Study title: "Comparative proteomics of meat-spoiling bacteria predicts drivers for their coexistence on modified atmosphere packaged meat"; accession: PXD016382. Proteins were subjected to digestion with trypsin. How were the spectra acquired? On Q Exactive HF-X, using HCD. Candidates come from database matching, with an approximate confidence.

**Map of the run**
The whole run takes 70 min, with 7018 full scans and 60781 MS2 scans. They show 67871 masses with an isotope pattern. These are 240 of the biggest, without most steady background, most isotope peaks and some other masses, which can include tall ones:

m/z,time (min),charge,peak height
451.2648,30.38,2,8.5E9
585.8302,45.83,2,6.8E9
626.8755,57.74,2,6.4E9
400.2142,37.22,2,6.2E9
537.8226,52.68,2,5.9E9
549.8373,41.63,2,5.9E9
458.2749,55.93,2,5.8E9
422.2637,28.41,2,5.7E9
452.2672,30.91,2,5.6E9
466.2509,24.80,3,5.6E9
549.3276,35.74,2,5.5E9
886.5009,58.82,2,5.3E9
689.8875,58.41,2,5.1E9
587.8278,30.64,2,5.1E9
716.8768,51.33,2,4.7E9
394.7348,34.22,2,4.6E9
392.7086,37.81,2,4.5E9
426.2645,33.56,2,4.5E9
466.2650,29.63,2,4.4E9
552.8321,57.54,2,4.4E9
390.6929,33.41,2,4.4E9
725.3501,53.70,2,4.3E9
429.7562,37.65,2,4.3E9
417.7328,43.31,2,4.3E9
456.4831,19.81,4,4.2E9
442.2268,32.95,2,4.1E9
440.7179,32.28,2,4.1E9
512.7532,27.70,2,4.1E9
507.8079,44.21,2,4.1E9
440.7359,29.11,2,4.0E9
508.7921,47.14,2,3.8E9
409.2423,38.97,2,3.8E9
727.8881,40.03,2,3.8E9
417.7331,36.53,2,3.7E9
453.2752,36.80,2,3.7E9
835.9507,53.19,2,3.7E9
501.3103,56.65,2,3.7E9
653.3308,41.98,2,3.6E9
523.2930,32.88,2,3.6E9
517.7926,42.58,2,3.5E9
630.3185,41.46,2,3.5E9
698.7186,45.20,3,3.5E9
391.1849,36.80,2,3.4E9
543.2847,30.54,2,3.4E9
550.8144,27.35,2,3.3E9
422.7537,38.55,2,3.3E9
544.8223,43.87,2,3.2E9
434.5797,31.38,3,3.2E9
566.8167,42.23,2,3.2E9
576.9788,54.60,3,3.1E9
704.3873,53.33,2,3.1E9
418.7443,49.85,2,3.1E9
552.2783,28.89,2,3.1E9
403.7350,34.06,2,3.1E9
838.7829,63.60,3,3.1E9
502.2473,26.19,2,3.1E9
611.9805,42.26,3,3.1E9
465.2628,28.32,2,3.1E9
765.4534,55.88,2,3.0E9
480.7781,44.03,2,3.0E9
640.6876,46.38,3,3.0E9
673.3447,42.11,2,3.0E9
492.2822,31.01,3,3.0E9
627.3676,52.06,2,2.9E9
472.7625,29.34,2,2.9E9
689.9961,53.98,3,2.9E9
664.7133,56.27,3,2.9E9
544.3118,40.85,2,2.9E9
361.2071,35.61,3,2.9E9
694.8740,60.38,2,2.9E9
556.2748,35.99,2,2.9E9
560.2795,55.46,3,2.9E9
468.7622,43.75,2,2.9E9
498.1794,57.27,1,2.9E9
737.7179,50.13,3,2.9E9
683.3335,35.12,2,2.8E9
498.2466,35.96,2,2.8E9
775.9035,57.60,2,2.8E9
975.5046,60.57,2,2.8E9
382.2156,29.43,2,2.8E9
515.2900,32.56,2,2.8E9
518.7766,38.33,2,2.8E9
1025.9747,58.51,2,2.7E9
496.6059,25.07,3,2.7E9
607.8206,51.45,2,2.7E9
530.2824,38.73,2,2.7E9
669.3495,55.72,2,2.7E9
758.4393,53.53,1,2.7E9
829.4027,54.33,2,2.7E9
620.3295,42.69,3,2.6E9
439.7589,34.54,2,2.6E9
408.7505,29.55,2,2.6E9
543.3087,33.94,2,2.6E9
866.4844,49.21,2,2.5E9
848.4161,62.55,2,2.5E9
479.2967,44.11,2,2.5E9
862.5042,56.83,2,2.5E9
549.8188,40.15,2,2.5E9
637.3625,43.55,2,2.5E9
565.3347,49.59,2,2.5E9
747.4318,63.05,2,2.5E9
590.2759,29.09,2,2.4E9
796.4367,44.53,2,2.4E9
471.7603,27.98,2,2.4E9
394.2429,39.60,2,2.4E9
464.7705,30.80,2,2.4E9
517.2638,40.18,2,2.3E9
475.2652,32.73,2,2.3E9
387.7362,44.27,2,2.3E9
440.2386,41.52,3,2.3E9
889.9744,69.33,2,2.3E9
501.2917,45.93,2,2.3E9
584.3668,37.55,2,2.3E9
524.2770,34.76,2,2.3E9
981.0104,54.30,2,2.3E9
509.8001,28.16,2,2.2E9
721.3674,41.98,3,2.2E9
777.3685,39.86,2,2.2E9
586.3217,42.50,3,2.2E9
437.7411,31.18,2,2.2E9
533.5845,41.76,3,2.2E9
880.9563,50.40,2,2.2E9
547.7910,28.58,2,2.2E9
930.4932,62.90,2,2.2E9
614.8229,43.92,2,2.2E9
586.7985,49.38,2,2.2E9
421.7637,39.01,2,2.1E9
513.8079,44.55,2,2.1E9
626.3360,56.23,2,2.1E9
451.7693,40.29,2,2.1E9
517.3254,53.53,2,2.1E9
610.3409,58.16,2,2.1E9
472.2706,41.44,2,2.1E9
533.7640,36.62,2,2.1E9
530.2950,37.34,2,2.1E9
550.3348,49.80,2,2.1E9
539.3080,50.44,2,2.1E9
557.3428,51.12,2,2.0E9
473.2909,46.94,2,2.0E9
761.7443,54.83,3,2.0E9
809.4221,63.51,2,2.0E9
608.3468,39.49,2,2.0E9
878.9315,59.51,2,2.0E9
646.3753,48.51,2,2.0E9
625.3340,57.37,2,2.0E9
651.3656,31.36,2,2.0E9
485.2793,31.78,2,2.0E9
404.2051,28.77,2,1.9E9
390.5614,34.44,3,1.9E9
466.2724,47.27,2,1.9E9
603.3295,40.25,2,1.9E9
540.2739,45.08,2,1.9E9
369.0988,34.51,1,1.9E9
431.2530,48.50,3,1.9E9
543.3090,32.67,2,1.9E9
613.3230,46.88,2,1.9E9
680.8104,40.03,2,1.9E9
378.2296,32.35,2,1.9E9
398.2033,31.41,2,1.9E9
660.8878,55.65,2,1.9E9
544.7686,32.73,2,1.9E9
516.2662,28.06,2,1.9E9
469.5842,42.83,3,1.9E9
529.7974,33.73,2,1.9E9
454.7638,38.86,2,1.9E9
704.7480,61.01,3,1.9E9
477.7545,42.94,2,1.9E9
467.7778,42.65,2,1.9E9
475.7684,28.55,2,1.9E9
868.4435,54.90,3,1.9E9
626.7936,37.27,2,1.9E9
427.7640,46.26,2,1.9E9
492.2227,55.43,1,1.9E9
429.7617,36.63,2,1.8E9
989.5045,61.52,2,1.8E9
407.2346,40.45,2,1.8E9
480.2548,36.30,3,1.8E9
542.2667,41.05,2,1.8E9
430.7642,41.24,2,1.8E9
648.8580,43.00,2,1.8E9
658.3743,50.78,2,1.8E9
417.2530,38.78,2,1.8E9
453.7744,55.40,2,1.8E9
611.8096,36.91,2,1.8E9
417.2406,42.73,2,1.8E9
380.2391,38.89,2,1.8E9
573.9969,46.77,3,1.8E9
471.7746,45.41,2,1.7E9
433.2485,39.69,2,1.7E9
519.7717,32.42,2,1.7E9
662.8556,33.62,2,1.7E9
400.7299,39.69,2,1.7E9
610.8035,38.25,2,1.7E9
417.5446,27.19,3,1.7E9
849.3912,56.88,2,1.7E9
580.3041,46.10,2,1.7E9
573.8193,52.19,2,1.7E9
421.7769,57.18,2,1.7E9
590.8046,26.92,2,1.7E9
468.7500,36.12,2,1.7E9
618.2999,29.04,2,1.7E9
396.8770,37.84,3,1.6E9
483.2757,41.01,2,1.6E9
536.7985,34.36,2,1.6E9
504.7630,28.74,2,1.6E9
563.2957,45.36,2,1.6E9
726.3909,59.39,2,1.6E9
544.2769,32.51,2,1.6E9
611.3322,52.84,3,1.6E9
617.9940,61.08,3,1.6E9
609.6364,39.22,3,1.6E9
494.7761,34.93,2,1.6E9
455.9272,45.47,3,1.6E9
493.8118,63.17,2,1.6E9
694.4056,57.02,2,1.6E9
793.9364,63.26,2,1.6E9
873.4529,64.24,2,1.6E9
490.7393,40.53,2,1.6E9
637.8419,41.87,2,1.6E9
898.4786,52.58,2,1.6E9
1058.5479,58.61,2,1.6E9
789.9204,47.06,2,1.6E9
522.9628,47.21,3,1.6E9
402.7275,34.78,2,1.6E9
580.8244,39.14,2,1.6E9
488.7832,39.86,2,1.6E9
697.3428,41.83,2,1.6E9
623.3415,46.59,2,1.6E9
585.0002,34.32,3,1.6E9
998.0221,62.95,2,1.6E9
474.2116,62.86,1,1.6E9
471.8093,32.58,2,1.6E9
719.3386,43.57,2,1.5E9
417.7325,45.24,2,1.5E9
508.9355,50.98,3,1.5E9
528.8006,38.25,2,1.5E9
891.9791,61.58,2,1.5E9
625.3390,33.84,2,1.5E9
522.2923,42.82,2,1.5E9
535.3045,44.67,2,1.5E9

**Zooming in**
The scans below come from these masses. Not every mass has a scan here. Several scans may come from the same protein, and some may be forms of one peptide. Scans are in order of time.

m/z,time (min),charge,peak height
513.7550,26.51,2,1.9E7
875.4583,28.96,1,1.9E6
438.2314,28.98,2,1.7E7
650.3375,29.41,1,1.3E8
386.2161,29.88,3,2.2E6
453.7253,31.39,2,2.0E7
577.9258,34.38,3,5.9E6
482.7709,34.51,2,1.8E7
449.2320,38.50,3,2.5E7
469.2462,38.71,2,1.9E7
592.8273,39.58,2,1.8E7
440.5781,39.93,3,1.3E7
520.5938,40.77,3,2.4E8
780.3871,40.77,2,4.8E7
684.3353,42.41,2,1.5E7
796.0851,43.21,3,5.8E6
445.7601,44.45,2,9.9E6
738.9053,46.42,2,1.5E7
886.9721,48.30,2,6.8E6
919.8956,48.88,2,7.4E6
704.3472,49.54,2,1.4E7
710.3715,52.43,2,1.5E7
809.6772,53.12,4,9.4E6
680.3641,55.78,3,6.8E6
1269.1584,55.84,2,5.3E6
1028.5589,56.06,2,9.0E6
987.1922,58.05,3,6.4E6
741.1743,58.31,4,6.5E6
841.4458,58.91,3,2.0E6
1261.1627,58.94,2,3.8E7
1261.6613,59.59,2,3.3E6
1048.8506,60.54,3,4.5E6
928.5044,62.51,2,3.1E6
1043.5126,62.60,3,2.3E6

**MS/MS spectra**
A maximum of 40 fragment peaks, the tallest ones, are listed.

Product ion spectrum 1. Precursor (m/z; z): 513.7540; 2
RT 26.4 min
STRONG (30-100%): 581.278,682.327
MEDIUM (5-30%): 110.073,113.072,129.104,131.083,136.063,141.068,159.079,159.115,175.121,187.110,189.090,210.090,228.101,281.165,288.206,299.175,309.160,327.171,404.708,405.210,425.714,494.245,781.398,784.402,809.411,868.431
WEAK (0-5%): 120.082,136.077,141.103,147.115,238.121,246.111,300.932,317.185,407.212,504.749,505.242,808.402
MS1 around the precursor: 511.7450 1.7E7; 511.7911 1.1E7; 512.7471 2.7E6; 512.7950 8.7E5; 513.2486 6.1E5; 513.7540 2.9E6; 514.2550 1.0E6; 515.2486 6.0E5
Match: GTSVTSSTMR
Probability: 99%
Could also be: n/a
Fragment assignments:
131.083: a2
141.068: b2-H2O
159.079: b2
159.115: internal SV-CO
175.121: y1
187.110: internal SV
189.090: internal TS
228.101: b3-H2O
246.111: b3
327.171: b4-H2O
407.212: y3
425.714: y8-H2O^2
494.245: y4
504.749: prec-H2O^2
505.242: prec-NH3^2
581.278: y5
682.327: y6
781.398: y7
868.431: y8

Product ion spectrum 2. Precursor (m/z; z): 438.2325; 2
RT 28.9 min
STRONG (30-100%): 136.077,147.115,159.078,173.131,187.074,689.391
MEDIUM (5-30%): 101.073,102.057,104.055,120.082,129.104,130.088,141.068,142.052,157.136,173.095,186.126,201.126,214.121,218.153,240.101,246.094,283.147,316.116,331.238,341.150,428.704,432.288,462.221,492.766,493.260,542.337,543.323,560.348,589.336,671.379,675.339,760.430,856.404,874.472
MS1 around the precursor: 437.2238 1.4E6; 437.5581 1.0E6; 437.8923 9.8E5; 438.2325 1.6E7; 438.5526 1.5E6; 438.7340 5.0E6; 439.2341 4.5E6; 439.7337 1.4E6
Match: N(+0.98)AEQTLAK
Probability: 99%
Could also be: n/a
Fragment assignments:
101.073: imm. Q
102.057: imm. E
129.104: y1-H2O
130.088: y1-NH3
147.115: y1
159.078: a2
187.074: b2
201.126: y2-NH3
218.153: y2
316.116: b3
331.238: y3
432.288: y4
542.337: y5-H2O
543.323: y5-NH3
560.348: y5
671.379: y6-H2O
689.391: y6
760.430: y7

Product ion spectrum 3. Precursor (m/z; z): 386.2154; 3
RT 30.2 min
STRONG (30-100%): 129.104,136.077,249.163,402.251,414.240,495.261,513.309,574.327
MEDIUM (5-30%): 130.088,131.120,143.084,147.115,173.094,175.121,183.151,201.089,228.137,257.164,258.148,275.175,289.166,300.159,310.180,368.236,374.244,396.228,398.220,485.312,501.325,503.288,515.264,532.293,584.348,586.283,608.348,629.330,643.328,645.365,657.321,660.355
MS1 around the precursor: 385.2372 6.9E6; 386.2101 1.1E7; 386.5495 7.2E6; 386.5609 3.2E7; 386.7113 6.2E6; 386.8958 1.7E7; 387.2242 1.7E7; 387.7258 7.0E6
Match: no reliable match

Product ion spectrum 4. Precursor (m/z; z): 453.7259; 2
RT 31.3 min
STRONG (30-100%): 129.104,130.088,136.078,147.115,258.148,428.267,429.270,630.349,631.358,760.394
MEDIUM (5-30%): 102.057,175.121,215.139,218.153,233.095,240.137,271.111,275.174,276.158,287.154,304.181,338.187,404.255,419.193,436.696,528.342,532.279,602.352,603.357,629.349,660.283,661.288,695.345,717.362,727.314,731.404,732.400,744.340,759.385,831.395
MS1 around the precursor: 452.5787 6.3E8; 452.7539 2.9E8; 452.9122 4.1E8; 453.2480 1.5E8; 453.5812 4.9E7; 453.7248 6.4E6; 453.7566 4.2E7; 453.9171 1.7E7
Match: NPYLEDR
Probability: 98%
Could also be: n/a
Fragment assignments:
102.057: imm. E
136.078: imm. Y
175.121: y1
419.193: y3
532.279: y4
695.345: y5

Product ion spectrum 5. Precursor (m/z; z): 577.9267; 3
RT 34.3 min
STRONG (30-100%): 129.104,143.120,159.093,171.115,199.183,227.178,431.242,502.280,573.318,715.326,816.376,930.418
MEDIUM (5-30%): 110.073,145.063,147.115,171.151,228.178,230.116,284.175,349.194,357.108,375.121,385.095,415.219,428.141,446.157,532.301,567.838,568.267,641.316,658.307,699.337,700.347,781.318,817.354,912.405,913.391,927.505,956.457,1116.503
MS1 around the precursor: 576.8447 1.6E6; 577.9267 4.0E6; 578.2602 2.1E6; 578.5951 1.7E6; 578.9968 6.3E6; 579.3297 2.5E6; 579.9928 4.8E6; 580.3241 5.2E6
Match: VAN(+0.98)GSDAWNTGGADMHK
Probability: 90%
Could also be: n/a
Fragment assignments:
110.073: imm. H
129.104: y1-H2O
143.120: a2
145.063: internal GS
147.115: y1
159.093: imm. W
171.115: b2
284.175: y2
375.121: internal N(+0.98)GSD
415.219: y3
658.307: y6
715.326: y7
816.376: y8
912.405: y9-H2O
913.391: y9-NH3
930.418: y9
1116.503: y10

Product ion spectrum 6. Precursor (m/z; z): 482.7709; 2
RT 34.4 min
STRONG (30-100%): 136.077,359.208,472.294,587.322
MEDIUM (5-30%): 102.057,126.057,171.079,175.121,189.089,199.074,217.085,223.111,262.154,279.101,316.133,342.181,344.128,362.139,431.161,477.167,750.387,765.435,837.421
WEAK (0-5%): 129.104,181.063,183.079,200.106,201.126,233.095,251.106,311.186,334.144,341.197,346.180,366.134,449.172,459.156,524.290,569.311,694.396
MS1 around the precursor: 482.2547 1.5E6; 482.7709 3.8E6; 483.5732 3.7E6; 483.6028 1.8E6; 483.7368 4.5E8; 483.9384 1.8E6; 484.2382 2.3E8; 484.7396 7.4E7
Match: AQAAVTFTR
Probability: 90%
Could also be: n/a
Fragment assignments:
175.121: y1
183.079: b2-NH3
200.106: b2
342.181: b4
524.290: y4
694.396: y6
765.435: y7
Further peaks fit a co-eluting peptide: ESYDLPSR (2+), giving b2 217.085, y2 262.154, y3 359.208, y4 472.294, y5 587.322, y6 750.387, y7 837.421

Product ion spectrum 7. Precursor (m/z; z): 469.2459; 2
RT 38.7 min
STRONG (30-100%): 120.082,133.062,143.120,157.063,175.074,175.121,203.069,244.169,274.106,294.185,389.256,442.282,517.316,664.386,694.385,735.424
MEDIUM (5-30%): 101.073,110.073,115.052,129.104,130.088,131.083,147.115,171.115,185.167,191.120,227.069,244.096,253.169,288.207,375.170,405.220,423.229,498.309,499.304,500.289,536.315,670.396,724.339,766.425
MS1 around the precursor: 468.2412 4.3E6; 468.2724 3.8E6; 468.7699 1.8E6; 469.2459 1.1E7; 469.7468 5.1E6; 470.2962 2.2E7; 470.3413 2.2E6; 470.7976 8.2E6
Match: SDAFQTLR
Probability: 99%
Could also be: n/a
Fragment assignments:
101.073: imm. Q
120.082: imm. F
175.074: a2
175.121: y1
203.069: b2
274.106: b3
288.207: y2
389.256: y3
499.304: y4-H2O
500.289: y4-NH3
517.316: y4
664.386: y5
735.424: y6

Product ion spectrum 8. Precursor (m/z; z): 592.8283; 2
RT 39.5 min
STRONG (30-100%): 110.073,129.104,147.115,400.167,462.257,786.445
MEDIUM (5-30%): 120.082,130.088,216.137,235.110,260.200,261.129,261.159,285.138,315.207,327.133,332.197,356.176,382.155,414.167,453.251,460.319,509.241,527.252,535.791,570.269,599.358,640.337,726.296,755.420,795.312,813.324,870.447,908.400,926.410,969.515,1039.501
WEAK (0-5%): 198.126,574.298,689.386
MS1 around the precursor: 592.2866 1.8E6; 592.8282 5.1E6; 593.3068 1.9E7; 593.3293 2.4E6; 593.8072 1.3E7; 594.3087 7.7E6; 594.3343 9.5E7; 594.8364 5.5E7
Match: SKVDFYLANK
Probability: 99%
Could also be: n/a
Fragment assignments:
120.082: imm. F
129.104: y1-H2O
130.088: y1-NH3
147.115: y1
198.126: b2-H2O
216.137: b2
261.159: y2
315.207: b3
332.197: y3
755.420: y6
870.447: y7
969.515: y8
Further peaks fit a co-eluting peptide: DFHPNDSIIK (2+), giving y2 260.200, b3 400.167, y4 460.319, b6 726.296, y7 786.445, b7 813.324, b8 926.410, b9 1039.501

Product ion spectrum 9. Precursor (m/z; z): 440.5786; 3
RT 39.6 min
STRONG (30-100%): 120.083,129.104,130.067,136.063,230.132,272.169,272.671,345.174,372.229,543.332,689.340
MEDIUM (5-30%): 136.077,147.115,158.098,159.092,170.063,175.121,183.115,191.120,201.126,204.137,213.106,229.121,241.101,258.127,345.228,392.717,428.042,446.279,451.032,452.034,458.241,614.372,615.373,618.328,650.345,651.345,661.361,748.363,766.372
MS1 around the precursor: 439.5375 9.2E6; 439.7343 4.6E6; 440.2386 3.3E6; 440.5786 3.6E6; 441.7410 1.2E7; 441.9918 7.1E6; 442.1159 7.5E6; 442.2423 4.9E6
Match: IKYPM(+15.99)LADPAGK
Probability: 90%
Could also be: n/a
Fragment assignments:
129.104: y1-H2O
136.077: imm. Y
147.115: y1
204.137: y2
372.229: y4
458.241: y9^2

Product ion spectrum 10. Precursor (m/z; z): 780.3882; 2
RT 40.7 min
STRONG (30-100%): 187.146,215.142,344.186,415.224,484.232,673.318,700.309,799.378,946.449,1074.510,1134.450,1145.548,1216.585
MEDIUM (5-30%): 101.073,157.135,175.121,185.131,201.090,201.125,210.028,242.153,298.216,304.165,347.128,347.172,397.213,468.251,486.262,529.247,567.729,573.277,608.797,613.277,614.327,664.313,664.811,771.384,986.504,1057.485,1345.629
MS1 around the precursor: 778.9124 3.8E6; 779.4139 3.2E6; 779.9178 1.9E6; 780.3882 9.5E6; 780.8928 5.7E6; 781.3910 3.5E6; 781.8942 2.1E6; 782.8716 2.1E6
Match: TLEAAQFVSEHGDR
Probability: 99%
Could also be: n/a
Fragment assignments:
101.073: imm. Q
175.121: y1
187.146: a2
201.090: internal EA
215.142: b2
344.186: b3
347.172: y3
397.213: b4-H2O
415.224: b4
468.251: b5-H2O
484.232: y4
486.262: b5
529.247: y9-NH3^2
573.277: y10^2
608.797: y11^2
613.277: y5
614.327: b6
664.313: y12-H2O^2
664.811: y12-NH3^2
673.318: y12^2
700.309: y6
771.384: prec-H2O^2
799.378: y7
946.449: y8
1057.485: y9-NH3
1074.510: y9
1145.548: y10
1216.585: y11
1345.629: y12

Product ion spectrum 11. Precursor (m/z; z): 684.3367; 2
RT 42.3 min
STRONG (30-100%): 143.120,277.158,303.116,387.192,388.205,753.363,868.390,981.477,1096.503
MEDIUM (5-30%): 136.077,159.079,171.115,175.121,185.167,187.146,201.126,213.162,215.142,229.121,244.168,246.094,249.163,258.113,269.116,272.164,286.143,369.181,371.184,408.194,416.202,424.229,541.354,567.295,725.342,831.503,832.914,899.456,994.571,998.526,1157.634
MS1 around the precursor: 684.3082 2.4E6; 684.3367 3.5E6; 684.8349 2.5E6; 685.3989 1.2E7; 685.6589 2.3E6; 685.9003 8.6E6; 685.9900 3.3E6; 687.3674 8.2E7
Match: TGIDIDGETAGYR
Probability: 99%
Could also be: n/a
Fragment assignments:
136.077: imm. Y
143.120: internal GI-CO
159.079: b2
171.115: internal GI
175.121: y1
201.126: internal ID-CO
229.121: internal ID
244.168: a3
272.164: b3
286.143: internal GID
369.181: b4-H2O
387.192: b4
567.295: y5
753.363: y7
868.390: y8
981.477: y9
1096.503: y10

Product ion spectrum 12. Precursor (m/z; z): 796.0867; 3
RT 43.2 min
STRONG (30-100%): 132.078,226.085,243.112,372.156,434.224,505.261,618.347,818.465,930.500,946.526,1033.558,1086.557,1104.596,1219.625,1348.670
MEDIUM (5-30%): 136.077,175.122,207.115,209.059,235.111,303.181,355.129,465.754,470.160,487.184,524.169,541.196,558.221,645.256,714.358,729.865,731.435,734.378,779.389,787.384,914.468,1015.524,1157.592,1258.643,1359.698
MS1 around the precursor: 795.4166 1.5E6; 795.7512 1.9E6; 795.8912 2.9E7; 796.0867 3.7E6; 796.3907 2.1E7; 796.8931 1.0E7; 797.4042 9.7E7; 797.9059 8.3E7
Match: LHTLLAQGYSQNEPVGNSSLEK at M+1
Probability: 35%
Could also be: n/a
Fragment assignments:
136.077: imm. Y
465.754: y9^2
734.378: y7
930.500: y9

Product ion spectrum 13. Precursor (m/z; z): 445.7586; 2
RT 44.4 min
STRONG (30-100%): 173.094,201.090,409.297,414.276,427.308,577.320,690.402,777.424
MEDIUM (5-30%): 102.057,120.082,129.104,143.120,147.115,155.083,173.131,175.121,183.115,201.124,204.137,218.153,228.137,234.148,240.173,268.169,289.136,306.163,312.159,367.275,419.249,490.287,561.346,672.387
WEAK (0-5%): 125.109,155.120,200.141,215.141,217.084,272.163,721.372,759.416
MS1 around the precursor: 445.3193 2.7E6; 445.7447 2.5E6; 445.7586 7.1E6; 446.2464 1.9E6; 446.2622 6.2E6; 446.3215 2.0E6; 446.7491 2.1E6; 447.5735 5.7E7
Match: LSEFPGIK
Probability: 99%
Could also be: n/a
Fragment assignments:
102.057: imm. E
120.082: imm. F
129.104: y1-H2O
147.115: y1
173.131: a2
183.115: b2-H2O
201.124: b2
268.169: internal PGI
312.159: b3-H2O
414.276: y4
561.346: y5
759.416: y7-H2O
777.424: y7

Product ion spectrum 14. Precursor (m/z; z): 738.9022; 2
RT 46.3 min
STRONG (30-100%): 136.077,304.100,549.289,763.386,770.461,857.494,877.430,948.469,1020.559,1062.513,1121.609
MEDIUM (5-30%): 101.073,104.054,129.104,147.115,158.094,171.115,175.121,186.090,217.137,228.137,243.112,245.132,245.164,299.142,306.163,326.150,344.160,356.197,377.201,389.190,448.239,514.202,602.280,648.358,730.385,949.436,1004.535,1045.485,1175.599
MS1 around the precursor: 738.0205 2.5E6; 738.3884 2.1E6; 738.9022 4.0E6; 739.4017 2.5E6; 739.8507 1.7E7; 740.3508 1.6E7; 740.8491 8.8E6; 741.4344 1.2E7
Match: IGGQTYSPGSALGLR
Probability: 99%
Could also be: n/a
Fragment assignments:
101.073: imm. Q
136.077: imm. Y
158.094: y1-NH3
171.115: b2
175.121: y1
228.137: b3
243.112: internal GGQ
344.160: internal GGQT
356.197: b4
730.385: prec-NH3^2
770.461: y8
857.494: y9
1020.559: y10
1121.609: y11
Further peaks fit a co-eluting peptide: MGDLNANDVTAAMR (2+), giving b3 304.100, y2 306.163, y3 377.201, y4 448.239, y5 549.289, y6 648.358, y7 763.386, y8 877.430, y9 948.469, y10 1062.513, y11 1175.599

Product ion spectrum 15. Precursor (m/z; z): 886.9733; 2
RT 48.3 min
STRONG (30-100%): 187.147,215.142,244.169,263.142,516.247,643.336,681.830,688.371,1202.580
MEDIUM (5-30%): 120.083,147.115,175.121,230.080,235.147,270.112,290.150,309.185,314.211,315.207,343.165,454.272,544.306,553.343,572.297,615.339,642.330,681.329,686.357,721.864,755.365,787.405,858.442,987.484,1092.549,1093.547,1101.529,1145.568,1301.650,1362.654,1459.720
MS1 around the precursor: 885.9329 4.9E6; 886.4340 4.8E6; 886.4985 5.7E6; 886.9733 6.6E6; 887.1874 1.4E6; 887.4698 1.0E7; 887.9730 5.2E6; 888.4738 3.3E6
Match: TLVGTVTNEATGLPEDR
Probability: 90%
Could also be: n/a
Fragment assignments:
175.121: y1
187.147: a2
215.142: b2
290.150: y2
314.211: b3
454.272: b5-H2O
516.247: y4
553.343: b6-H2O
686.357: y6
787.405: y7
858.442: y8
987.484: y9
1101.529: y10
1202.580: y11
1301.650: y12
1459.720: y14

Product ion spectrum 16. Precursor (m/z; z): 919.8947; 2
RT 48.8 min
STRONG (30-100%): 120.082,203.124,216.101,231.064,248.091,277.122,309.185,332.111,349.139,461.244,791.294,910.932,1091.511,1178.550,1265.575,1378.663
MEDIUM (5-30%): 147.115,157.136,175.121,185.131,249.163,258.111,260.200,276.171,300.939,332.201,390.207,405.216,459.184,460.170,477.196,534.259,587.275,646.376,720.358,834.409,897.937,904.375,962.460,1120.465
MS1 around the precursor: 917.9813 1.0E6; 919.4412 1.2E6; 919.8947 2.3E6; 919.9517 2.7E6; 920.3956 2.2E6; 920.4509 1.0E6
Match: VM(+15.99)ADS(+27.99)NELTDLEQTND
Probability: 35%
Could also be: n/a
Fragment assignments:
231.064: y2-NH3
248.091: y2
332.111: y3-NH3
349.139: y3
459.184: y4-H2O
460.170: y4-NH3
477.196: y4
791.294: b7
904.375: b8
1120.465: b10

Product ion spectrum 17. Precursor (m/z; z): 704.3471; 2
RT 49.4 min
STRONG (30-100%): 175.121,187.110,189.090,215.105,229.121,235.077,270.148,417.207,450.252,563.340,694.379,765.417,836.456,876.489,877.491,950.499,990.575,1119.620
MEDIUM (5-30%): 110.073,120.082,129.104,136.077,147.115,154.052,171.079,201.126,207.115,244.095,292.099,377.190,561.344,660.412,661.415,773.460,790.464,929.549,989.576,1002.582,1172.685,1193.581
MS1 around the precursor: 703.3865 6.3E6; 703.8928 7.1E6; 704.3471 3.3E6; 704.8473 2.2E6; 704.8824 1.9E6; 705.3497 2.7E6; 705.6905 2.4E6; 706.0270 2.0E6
Match: DVDQNAAMIFQR
Probability: 99%
Could also be: n/a
Fragment assignments:
120.082: imm. F
175.121: y1
187.110: a2
215.105: b2
450.252: y3
563.340: y4
694.379: y5
765.417: y6
836.456: y7
950.499: y8
1193.581: y10
Further peaks fit a co-eluting peptide: TSVEISEVTTLAR (2+), giving b2 189.090, y5 561.344, y6 660.412, y8 876.489, y9 989.576

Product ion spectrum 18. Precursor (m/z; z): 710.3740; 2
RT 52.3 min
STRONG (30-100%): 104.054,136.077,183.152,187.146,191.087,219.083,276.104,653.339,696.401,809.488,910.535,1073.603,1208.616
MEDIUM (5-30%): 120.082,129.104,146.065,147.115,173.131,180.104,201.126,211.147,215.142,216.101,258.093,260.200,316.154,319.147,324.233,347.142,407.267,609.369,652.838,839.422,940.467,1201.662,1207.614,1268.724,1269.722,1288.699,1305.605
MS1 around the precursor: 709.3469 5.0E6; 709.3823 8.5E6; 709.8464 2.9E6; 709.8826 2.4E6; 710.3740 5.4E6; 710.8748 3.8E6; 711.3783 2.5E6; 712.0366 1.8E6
Match: MSGAYTLSTTFIK
Probability: 99%
Could also be: n/a
Fragment assignments:
104.054: imm. M
120.082: imm. F
129.104: y1-H2O
136.077: imm. Y
147.115: y1
173.131: internal LS-CO
187.146: internal TL-CO
191.087: a2
201.126: internal LS
215.142: internal TL
216.101: internal SGA
219.083: b2
258.093: b3-H2O
260.200: y2
276.104: b3
319.147: a4
347.142: b4
407.267: y3
609.369: y5
696.401: y6
809.488: y7
910.535: y8
1073.603: y9
1201.662: y11
1288.699: y12

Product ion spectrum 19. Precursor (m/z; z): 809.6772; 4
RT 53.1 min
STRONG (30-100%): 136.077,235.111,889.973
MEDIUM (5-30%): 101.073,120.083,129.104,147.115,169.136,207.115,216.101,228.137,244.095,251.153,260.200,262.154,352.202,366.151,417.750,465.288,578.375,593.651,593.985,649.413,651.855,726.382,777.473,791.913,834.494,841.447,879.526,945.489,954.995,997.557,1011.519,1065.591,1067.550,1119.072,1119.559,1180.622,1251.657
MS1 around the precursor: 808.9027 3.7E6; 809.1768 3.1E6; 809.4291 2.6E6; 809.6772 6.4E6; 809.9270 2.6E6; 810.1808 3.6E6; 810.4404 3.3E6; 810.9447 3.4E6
Match: LHTLLAQGYSQNEPVGNSSLEKDYESILK at M+2
Probability: 98%
Could also be: n/a
Fragment assignments:
101.073: imm. Q
129.104: y1-H2O
136.077: imm. Y
147.115: y1
216.101: internal SQ
244.095: internal NE
251.153: b2
260.200: y2
352.202: b3
417.750: b8^2
465.288: b4
578.375: b5
593.651: y16^3
593.985: y16^3 iso1
649.413: b6
777.473: b7
791.913: y14^2
834.494: b8
841.447: y15^2
889.973: y16^2
945.489: y17-H2O^2
997.557: b9
1011.519: y18^2
1119.072: y20^2

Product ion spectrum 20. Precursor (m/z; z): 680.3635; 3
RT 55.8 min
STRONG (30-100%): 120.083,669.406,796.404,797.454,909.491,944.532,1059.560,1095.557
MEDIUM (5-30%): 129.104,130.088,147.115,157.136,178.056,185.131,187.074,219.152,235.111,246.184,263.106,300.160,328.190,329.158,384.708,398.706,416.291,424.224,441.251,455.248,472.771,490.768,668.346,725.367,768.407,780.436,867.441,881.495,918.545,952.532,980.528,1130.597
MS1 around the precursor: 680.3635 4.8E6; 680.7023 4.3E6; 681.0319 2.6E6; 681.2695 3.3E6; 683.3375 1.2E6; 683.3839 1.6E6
Match: GDRPLEGALADFQN(-17.03)GVGLVK
Probability: 70%
Could also be: n/a
Fragment assignments:
120.083: imm. F
129.104: y1-H2O
130.088: y1-NH3
147.115: y1
157.136: internal AL-CO
185.131: internal AL
187.074: internal EG
235.111: internal DF-CO
246.184: y2
263.106: internal DF
300.160: internal LEG
329.158: b3
398.706: b8^2
416.291: y4
455.248: b9^2
472.771: y9^2
490.768: b10^2
668.346: b6
669.406: y7
725.367: b7
768.407: a8
780.436: y8-NH3
796.404: b8
797.454: y8
881.495: a9
909.491: b9
944.532: y9
952.532: a10
980.528: b10
1059.560: y10
1095.557: b11
1130.597: y11

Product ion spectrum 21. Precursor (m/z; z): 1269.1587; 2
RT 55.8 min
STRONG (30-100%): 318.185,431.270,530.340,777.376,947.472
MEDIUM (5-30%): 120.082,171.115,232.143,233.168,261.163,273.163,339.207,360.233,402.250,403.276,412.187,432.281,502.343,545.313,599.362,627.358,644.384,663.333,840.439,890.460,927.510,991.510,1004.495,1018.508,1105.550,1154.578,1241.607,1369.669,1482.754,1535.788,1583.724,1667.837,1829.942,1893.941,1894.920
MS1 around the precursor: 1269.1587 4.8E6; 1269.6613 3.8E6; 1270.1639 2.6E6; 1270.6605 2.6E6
Match: AVFIVNPEGQIQSYTINNM(+15.99)GIGR
Probability: 99%
Could also be: n/a
Fragment assignments:
120.082: imm. F
171.115: b2
232.143: y2
233.168: internal FI-CO
261.163: internal FI
318.185: b3
360.233: internal VFI
402.250: y4
403.276: a4
412.187: internal PEGQ
431.270: b4
502.343: a5
530.340: b5
627.358: b6-NH3
644.384: b6
663.333: y6
777.376: y7
890.460: y8
927.510: b9
947.472: y17^2
991.510: y9
1004.495: y18^2
1154.578: y10
1241.607: y11
1369.669: y12
1482.754: y13
1667.837: y15
1829.942: y17-CH4SO
1893.941: y17

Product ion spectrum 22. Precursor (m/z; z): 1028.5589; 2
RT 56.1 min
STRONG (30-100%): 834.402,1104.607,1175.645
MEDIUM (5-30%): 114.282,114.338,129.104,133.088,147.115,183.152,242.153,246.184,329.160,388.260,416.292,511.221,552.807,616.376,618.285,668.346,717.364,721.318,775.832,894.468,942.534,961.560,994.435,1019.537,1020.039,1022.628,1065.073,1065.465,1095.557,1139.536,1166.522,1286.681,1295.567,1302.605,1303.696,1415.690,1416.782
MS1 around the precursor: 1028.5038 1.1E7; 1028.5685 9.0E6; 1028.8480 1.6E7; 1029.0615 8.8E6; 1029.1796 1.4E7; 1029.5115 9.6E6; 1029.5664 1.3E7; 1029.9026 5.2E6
Match: GDRPLEGALADFQNGVGLVK
Probability: 90%
Could also be: n/a
Fragment assignments:
129.104: y1-H2O
147.115: y1
242.153: internal GAL
246.184: y2
329.160: b3
416.292: y4
668.346: b6
942.534: y18^2
961.560: y9
1020.039: prec-NH3^2
1095.557: b11

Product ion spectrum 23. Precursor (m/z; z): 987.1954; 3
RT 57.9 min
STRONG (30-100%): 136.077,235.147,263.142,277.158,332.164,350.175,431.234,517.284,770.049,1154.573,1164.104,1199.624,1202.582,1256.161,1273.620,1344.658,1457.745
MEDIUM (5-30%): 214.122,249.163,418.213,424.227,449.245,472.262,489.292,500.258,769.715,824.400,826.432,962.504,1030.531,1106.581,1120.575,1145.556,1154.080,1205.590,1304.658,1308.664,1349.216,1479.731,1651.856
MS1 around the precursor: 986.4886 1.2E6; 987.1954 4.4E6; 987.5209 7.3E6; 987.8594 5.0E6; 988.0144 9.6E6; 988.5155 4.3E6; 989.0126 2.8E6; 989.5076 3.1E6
Match: YVSVIAN(+0.98)GGYLVAPHIVGALTQGQSNSDK
Probability: 90%
Could also be: n/a
Fragment assignments:
136.077: imm. Y
235.147: a2
249.163: internal YL-CO
263.142: b2
277.158: internal YL
332.164: b3-H2O
350.175: b3
431.234: b4-H2O
449.245: b4
826.432: y16^2
1106.581: y22^2
1120.575: b11-H2O
1164.104: y23^2
1199.624: y24^2
1205.590: y12
1256.161: y25^2
1304.658: y13
1349.216: y27^2
1651.856: y16

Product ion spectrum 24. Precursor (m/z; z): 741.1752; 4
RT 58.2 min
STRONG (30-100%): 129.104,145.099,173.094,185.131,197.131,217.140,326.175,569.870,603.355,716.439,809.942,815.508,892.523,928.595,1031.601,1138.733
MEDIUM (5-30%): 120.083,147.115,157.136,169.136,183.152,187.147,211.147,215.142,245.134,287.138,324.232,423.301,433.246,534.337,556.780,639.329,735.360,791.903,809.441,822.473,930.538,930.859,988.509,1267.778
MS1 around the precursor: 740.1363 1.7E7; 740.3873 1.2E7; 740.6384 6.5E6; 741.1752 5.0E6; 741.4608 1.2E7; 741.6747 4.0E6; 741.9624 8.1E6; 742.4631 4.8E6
Match: TANPLGNINHAIVMGSVIKPAVLATGFQK
Probability: 60%
Could also be: n/a
Fragment assignments:
120.083: imm. F
129.104: y1-H2O
145.099: a2
147.115: y1
173.094: b2
287.138: b3
822.473: y24^3
892.523: y26^3
930.538: y27^3
1031.601: y10
Further peaks fit a co-eluting peptide: ITEPILVLGISQAK (2+), giving b2 215.142, y4 433.246, y6 603.355, y7 716.439, y8 815.508, y9 928.595, y11 1138.733, y12 1267.778

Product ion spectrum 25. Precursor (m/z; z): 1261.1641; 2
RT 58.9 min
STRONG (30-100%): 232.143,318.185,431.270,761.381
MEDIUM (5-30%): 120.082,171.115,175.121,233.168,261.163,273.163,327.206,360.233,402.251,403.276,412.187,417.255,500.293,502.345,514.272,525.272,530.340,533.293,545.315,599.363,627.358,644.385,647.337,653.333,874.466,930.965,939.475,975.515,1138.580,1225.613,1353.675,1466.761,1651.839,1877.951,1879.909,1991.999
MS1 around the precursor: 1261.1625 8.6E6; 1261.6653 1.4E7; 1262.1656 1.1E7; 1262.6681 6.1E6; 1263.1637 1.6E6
Compared with scan 21, this peptide measures about 15.99 Da lighter. Recurring here: that scan's b2, b3, b4, b5, b6, y2 and y4. Shifted by that mass: that scan's y6 to 647.337, y7 to 761.381, y8 to 874.466, y9 to 975.515, y10 to 1138.580.
Match: AVFIVNPEGQIQSYTINNMGIGR
Probability: 99%
Could also be: n/a
Fragment assignments:
120.082: imm. F
171.115: b2
175.121: y1
232.143: y2
233.168: internal FI-CO
261.163: internal FI
318.185: b3
327.206: internal IVN
360.233: internal VFI
402.251: y4
403.276: a4
412.187: internal PEGQ
431.270: b4
502.345: a5
525.272: internal PEGQI
530.340: b5
533.293: y5
627.358: b6-NH3
644.385: b6
647.337: y6
653.333: internal PEGQIQ
761.381: y7
874.466: y8
930.965: y17-NH3^2
939.475: y17^2
975.515: y9
1138.580: y10
1225.613: y11
1353.675: y12
1466.761: y13
1651.839: y15
1877.951: y17
1991.999: y18

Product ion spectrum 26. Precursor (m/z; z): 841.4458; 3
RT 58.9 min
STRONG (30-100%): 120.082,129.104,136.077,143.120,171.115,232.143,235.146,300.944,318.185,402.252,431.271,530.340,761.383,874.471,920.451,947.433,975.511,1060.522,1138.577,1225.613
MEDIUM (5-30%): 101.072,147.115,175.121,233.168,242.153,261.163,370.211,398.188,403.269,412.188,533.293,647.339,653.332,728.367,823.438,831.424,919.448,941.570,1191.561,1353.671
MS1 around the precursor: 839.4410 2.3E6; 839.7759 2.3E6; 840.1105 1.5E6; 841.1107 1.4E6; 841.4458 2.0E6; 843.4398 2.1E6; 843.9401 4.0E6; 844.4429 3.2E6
Match: AVFIVNPEGQIQSYTINNMGIGR at M+1
Probability: 98%
Could also be: n/a
Fragment assignments:
101.072: imm. Q
120.082: imm. F
136.077: imm. Y
143.120: a2
171.115: b2
175.121: y1
232.143: y2
233.168: internal FI-CO
242.153: internal QI
261.163: internal FI
318.185: b3
370.211: internal QIQ
402.252: y4
412.188: internal PEGQ
431.271: b4
530.340: b5
533.293: y5
647.339: y6
653.332: internal PEGQIQ
761.383: y7
874.471: y8
975.511: y9
1138.577: y10
1225.613: y11
1353.671: y12

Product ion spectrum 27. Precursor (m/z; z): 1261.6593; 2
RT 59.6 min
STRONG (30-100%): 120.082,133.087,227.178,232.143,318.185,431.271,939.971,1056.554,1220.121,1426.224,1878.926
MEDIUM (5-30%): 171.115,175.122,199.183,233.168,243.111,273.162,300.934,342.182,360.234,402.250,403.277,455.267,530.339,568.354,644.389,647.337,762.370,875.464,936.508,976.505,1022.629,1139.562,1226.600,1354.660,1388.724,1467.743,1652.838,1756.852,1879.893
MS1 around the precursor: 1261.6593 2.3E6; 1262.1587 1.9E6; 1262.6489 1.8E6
Compared with scan 25, this peptide measures about 0.99 Da heavier. Shared peaks include scan 25's b3, b4, b5, b6, y1, y2, y4 and y6. Moved by the same mass: that scan's y7 to 762.370, y8 to 875.464, y9 to 976.505, y10 to 1139.562, y11 to 1226.600.
Match: AVFIVNPEGQIQSYTIN(+0.98)NMGIGR
Probability: 98%
Could also be: n/a
Fragment assignments:
120.082: imm. F
171.115: b2
175.122: y1
232.143: y2
318.185: b3
360.234: internal VFI
402.250: y4
403.277: a4
431.271: b4
530.339: b5
644.389: b6
647.337: y6
762.370: y7
875.464: y8
939.971: y17^2
976.505: y9
1139.562: y10
1226.600: y11
1354.660: y12
1467.743: y13
1652.838: y15
1878.926: y17

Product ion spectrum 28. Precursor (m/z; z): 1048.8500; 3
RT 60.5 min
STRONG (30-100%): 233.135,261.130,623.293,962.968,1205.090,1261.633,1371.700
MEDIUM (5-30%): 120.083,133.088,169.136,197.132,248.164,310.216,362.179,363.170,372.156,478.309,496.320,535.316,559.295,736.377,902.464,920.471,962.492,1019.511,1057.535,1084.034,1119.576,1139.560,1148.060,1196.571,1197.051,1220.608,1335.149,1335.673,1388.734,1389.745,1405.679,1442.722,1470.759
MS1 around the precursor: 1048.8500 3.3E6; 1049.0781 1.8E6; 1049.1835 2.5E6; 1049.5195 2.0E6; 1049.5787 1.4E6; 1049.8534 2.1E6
Match: M(+15.99)ITNFINQEIADFSVNAYHNGDVTSVTK
Probability: 99%
Could also be: n/a
Fragment assignments:
120.083: imm. F
197.132: b2-CH4SO
233.135: a2
248.164: y2
261.130: b2
362.179: b3
363.170: internal TNF
372.156: internal NQE
535.316: y5
559.295: b5-CH4SO
623.293: b5
736.377: b6
902.464: y9-H2O
920.471: y9
962.968: y18^2
1019.511: y19^2
1057.535: y10
1084.034: y20^2
1139.560: y21-NH3^2
1148.060: y21^2
1196.571: y22-NH3^2
1205.090: y22^2
1220.608: b10
1261.633: y23^2
1335.149: y24^2
1405.679: y13
1442.722: y26^2

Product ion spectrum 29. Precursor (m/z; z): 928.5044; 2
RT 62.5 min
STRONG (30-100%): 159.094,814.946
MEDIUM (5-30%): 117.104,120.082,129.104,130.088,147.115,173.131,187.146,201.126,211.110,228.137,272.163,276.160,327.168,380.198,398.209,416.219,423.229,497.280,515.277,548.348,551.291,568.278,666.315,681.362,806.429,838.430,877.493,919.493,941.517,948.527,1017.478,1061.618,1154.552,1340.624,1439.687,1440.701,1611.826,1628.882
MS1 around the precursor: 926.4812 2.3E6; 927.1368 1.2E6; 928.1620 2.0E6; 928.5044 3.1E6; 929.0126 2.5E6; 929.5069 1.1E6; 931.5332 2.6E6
Match: unidentified

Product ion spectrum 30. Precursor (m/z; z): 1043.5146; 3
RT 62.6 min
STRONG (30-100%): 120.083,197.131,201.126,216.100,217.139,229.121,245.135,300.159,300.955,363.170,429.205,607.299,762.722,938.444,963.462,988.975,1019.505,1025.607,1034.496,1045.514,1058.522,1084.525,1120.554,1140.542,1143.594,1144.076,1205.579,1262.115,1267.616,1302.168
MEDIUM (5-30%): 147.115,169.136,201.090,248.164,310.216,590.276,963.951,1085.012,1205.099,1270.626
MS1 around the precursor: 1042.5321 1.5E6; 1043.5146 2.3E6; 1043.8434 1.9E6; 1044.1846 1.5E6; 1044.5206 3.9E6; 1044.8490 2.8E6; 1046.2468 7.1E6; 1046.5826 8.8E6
Against scan 28, this peptide measures about 16.01 Da lighter. Shared peaks include that scan's y2 and y19^2. Moved by the same mass: that scan's b5 to 607.299.
Match: MITNFINQEIADFSVNAYHNGDVTSVTK
Probability: 60%
Could also be: n/a
Fragment assignments:
120.083: imm. F
147.115: y1
217.139: a2
245.135: b2
248.164: y2
590.276: b5-NH3
607.299: b5
1019.505: y19^2

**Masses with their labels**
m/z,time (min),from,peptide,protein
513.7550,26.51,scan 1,GTSVTSSTMR,Penicillin-binding protein 2 (A0AB35FXR7)
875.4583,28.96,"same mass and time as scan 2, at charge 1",N(+0.98)AEQTLAK,xseB
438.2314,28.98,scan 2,N(+0.98)AEQTLAK,xseB
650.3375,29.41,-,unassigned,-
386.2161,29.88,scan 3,unassigned,-
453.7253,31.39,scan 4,NPYLEDR,Penicillin-binding protein 2 (A0AB35FXR7)
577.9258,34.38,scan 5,VAN(+0.98)GSDAWNTGGADMHK,Penicillin-binding protein 2 (A0AB35FXR7)
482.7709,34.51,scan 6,AQAAVTFTR,Penicillin-binding protein 2 (A0AB35FXR7)
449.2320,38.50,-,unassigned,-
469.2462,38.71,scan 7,SDAFQTLR,Penicillin-binding protein 2 (A0AB35FXR7)
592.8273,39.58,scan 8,SKVDFYLANK,Penicillin-binding protein 2 (A0AB35FXR7)
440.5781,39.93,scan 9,IKYPM(+15.99)LADPAGK,Alkyl hydroperoxide reductase C (A0AB35G026)
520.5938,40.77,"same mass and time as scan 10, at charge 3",TLEAAQFVSEHGDR,Alkyl hydroperoxide reductase C (A0AB35G026)
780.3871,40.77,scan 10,TLEAAQFVSEHGDR,Alkyl hydroperoxide reductase C (A0AB35G026)
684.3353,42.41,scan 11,TGIDIDGETAGYR,Penicillin-binding protein 2 (A0AB35FXR7)
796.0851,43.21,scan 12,LHTLLAQGYSQNEPVGNSSLEK at M+1 (only a guess),"Penicillin-binding protein 2 (A0AB35FXR7), if the peptide is right"
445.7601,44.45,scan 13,LSEFPGIK,Penicillin-binding protein 2 (A0AB35FXR7)
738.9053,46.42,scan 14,IGGQTYSPGSALGLR,Penicillin-binding protein 2 (A0AB35FXR7)
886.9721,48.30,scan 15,TLVGTVTNEATGLPEDR,Penicillin-binding protein 2 (A0AB35FXR7)
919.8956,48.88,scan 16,VM(+15.99)ADS(+27.99)NELTDLEQTND (only a guess),"xseB, if the peptide is right"
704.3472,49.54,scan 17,DVDQNAAMIFQR,Penicillin-binding protein 2 (A0AB35FXR7)
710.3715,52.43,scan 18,MSGAYTLSTTFIK,Penicillin-binding protein 2 (A0AB35FXR7)
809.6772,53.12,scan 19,LHTLLAQGYSQNEPVGNSSLEKDYESILK at M+2,Penicillin-binding protein 2 (A0AB35FXR7)
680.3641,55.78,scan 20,GDRPLEGALADFQN(-17.03)GVGLVK (uncertain),"xseB, if the peptide is right"
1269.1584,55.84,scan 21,AVFIVNPEGQIQSYTINNM(+15.99)GIGR,Alkyl hydroperoxide reductase C (A0AB35G026)
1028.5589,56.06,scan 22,GDRPLEGALADFQNGVGLVK,xseB
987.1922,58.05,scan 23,YVSVIAN(+0.98)GGYLVAPHIVGALTQGQSNSDK,Penicillin-binding protein 2 (A0AB35FXR7)
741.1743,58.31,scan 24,TANPLGNINHAIVMGSVIKPAVLATGFQK (uncertain),"Penicillin-binding protein 2 (A0AB35FXR7), if the peptide is right"
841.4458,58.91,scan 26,AVFIVNPEGQIQSYTINNMGIGR at M+1,Alkyl hydroperoxide reductase C (A0AB35G026)
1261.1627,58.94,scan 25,AVFIVNPEGQIQSYTINNMGIGR,Alkyl hydroperoxide reductase C (A0AB35G026)
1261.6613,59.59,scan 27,AVFIVNPEGQIQSYTIN(+0.98)NMGIGR,Alkyl hydroperoxide reductase C (A0AB35G026)
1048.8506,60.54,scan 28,M(+15.99)ITNFINQEIADFSVNAYHNGDVTSVTK,Alkyl hydroperoxide reductase C (A0AB35G026)
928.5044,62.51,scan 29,unassigned,-
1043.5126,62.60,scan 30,MITNFINQEIADFSVNAYHNGDVTSVTK (uncertain),"Alkyl hydroperoxide reductase C (A0AB35G026), if the peptide is right"

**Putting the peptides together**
- Scans 1, 4, 5, 6, 7, 8, 11, 13, 14, 15, 17, 18, 19 and 23: 14 peptides of Penicillin-binding protein 2 (KII88_02295, A0AB35FXR7). These scans cover residues 4-10, 87-105, 126-135, 177-201, 217-224, 241-286, 458-480, 492-504, 534-562 and 594-610 of its 684 residues. Scans 12 and 24 may belong here too.
- Scans 2 and 22: 2 peptides of Exodeoxyribonuclease 7 small subunit (xseB, A0AB35G0P5). These scans cover residues 24-43 and 51-58 of its 74 residues. Scans 16 and 20 may belong here too.
- Scans 9, 10, 21, 25, 26, 27 and 28: 4 peptides of Alkyl hydroperoxide reductase C (KII88_07190, A0AB35G026). These scans cover residues 1-28, 94-105, 123-145 and 153-166 of its 189 residues. Scan 30 may belong here too.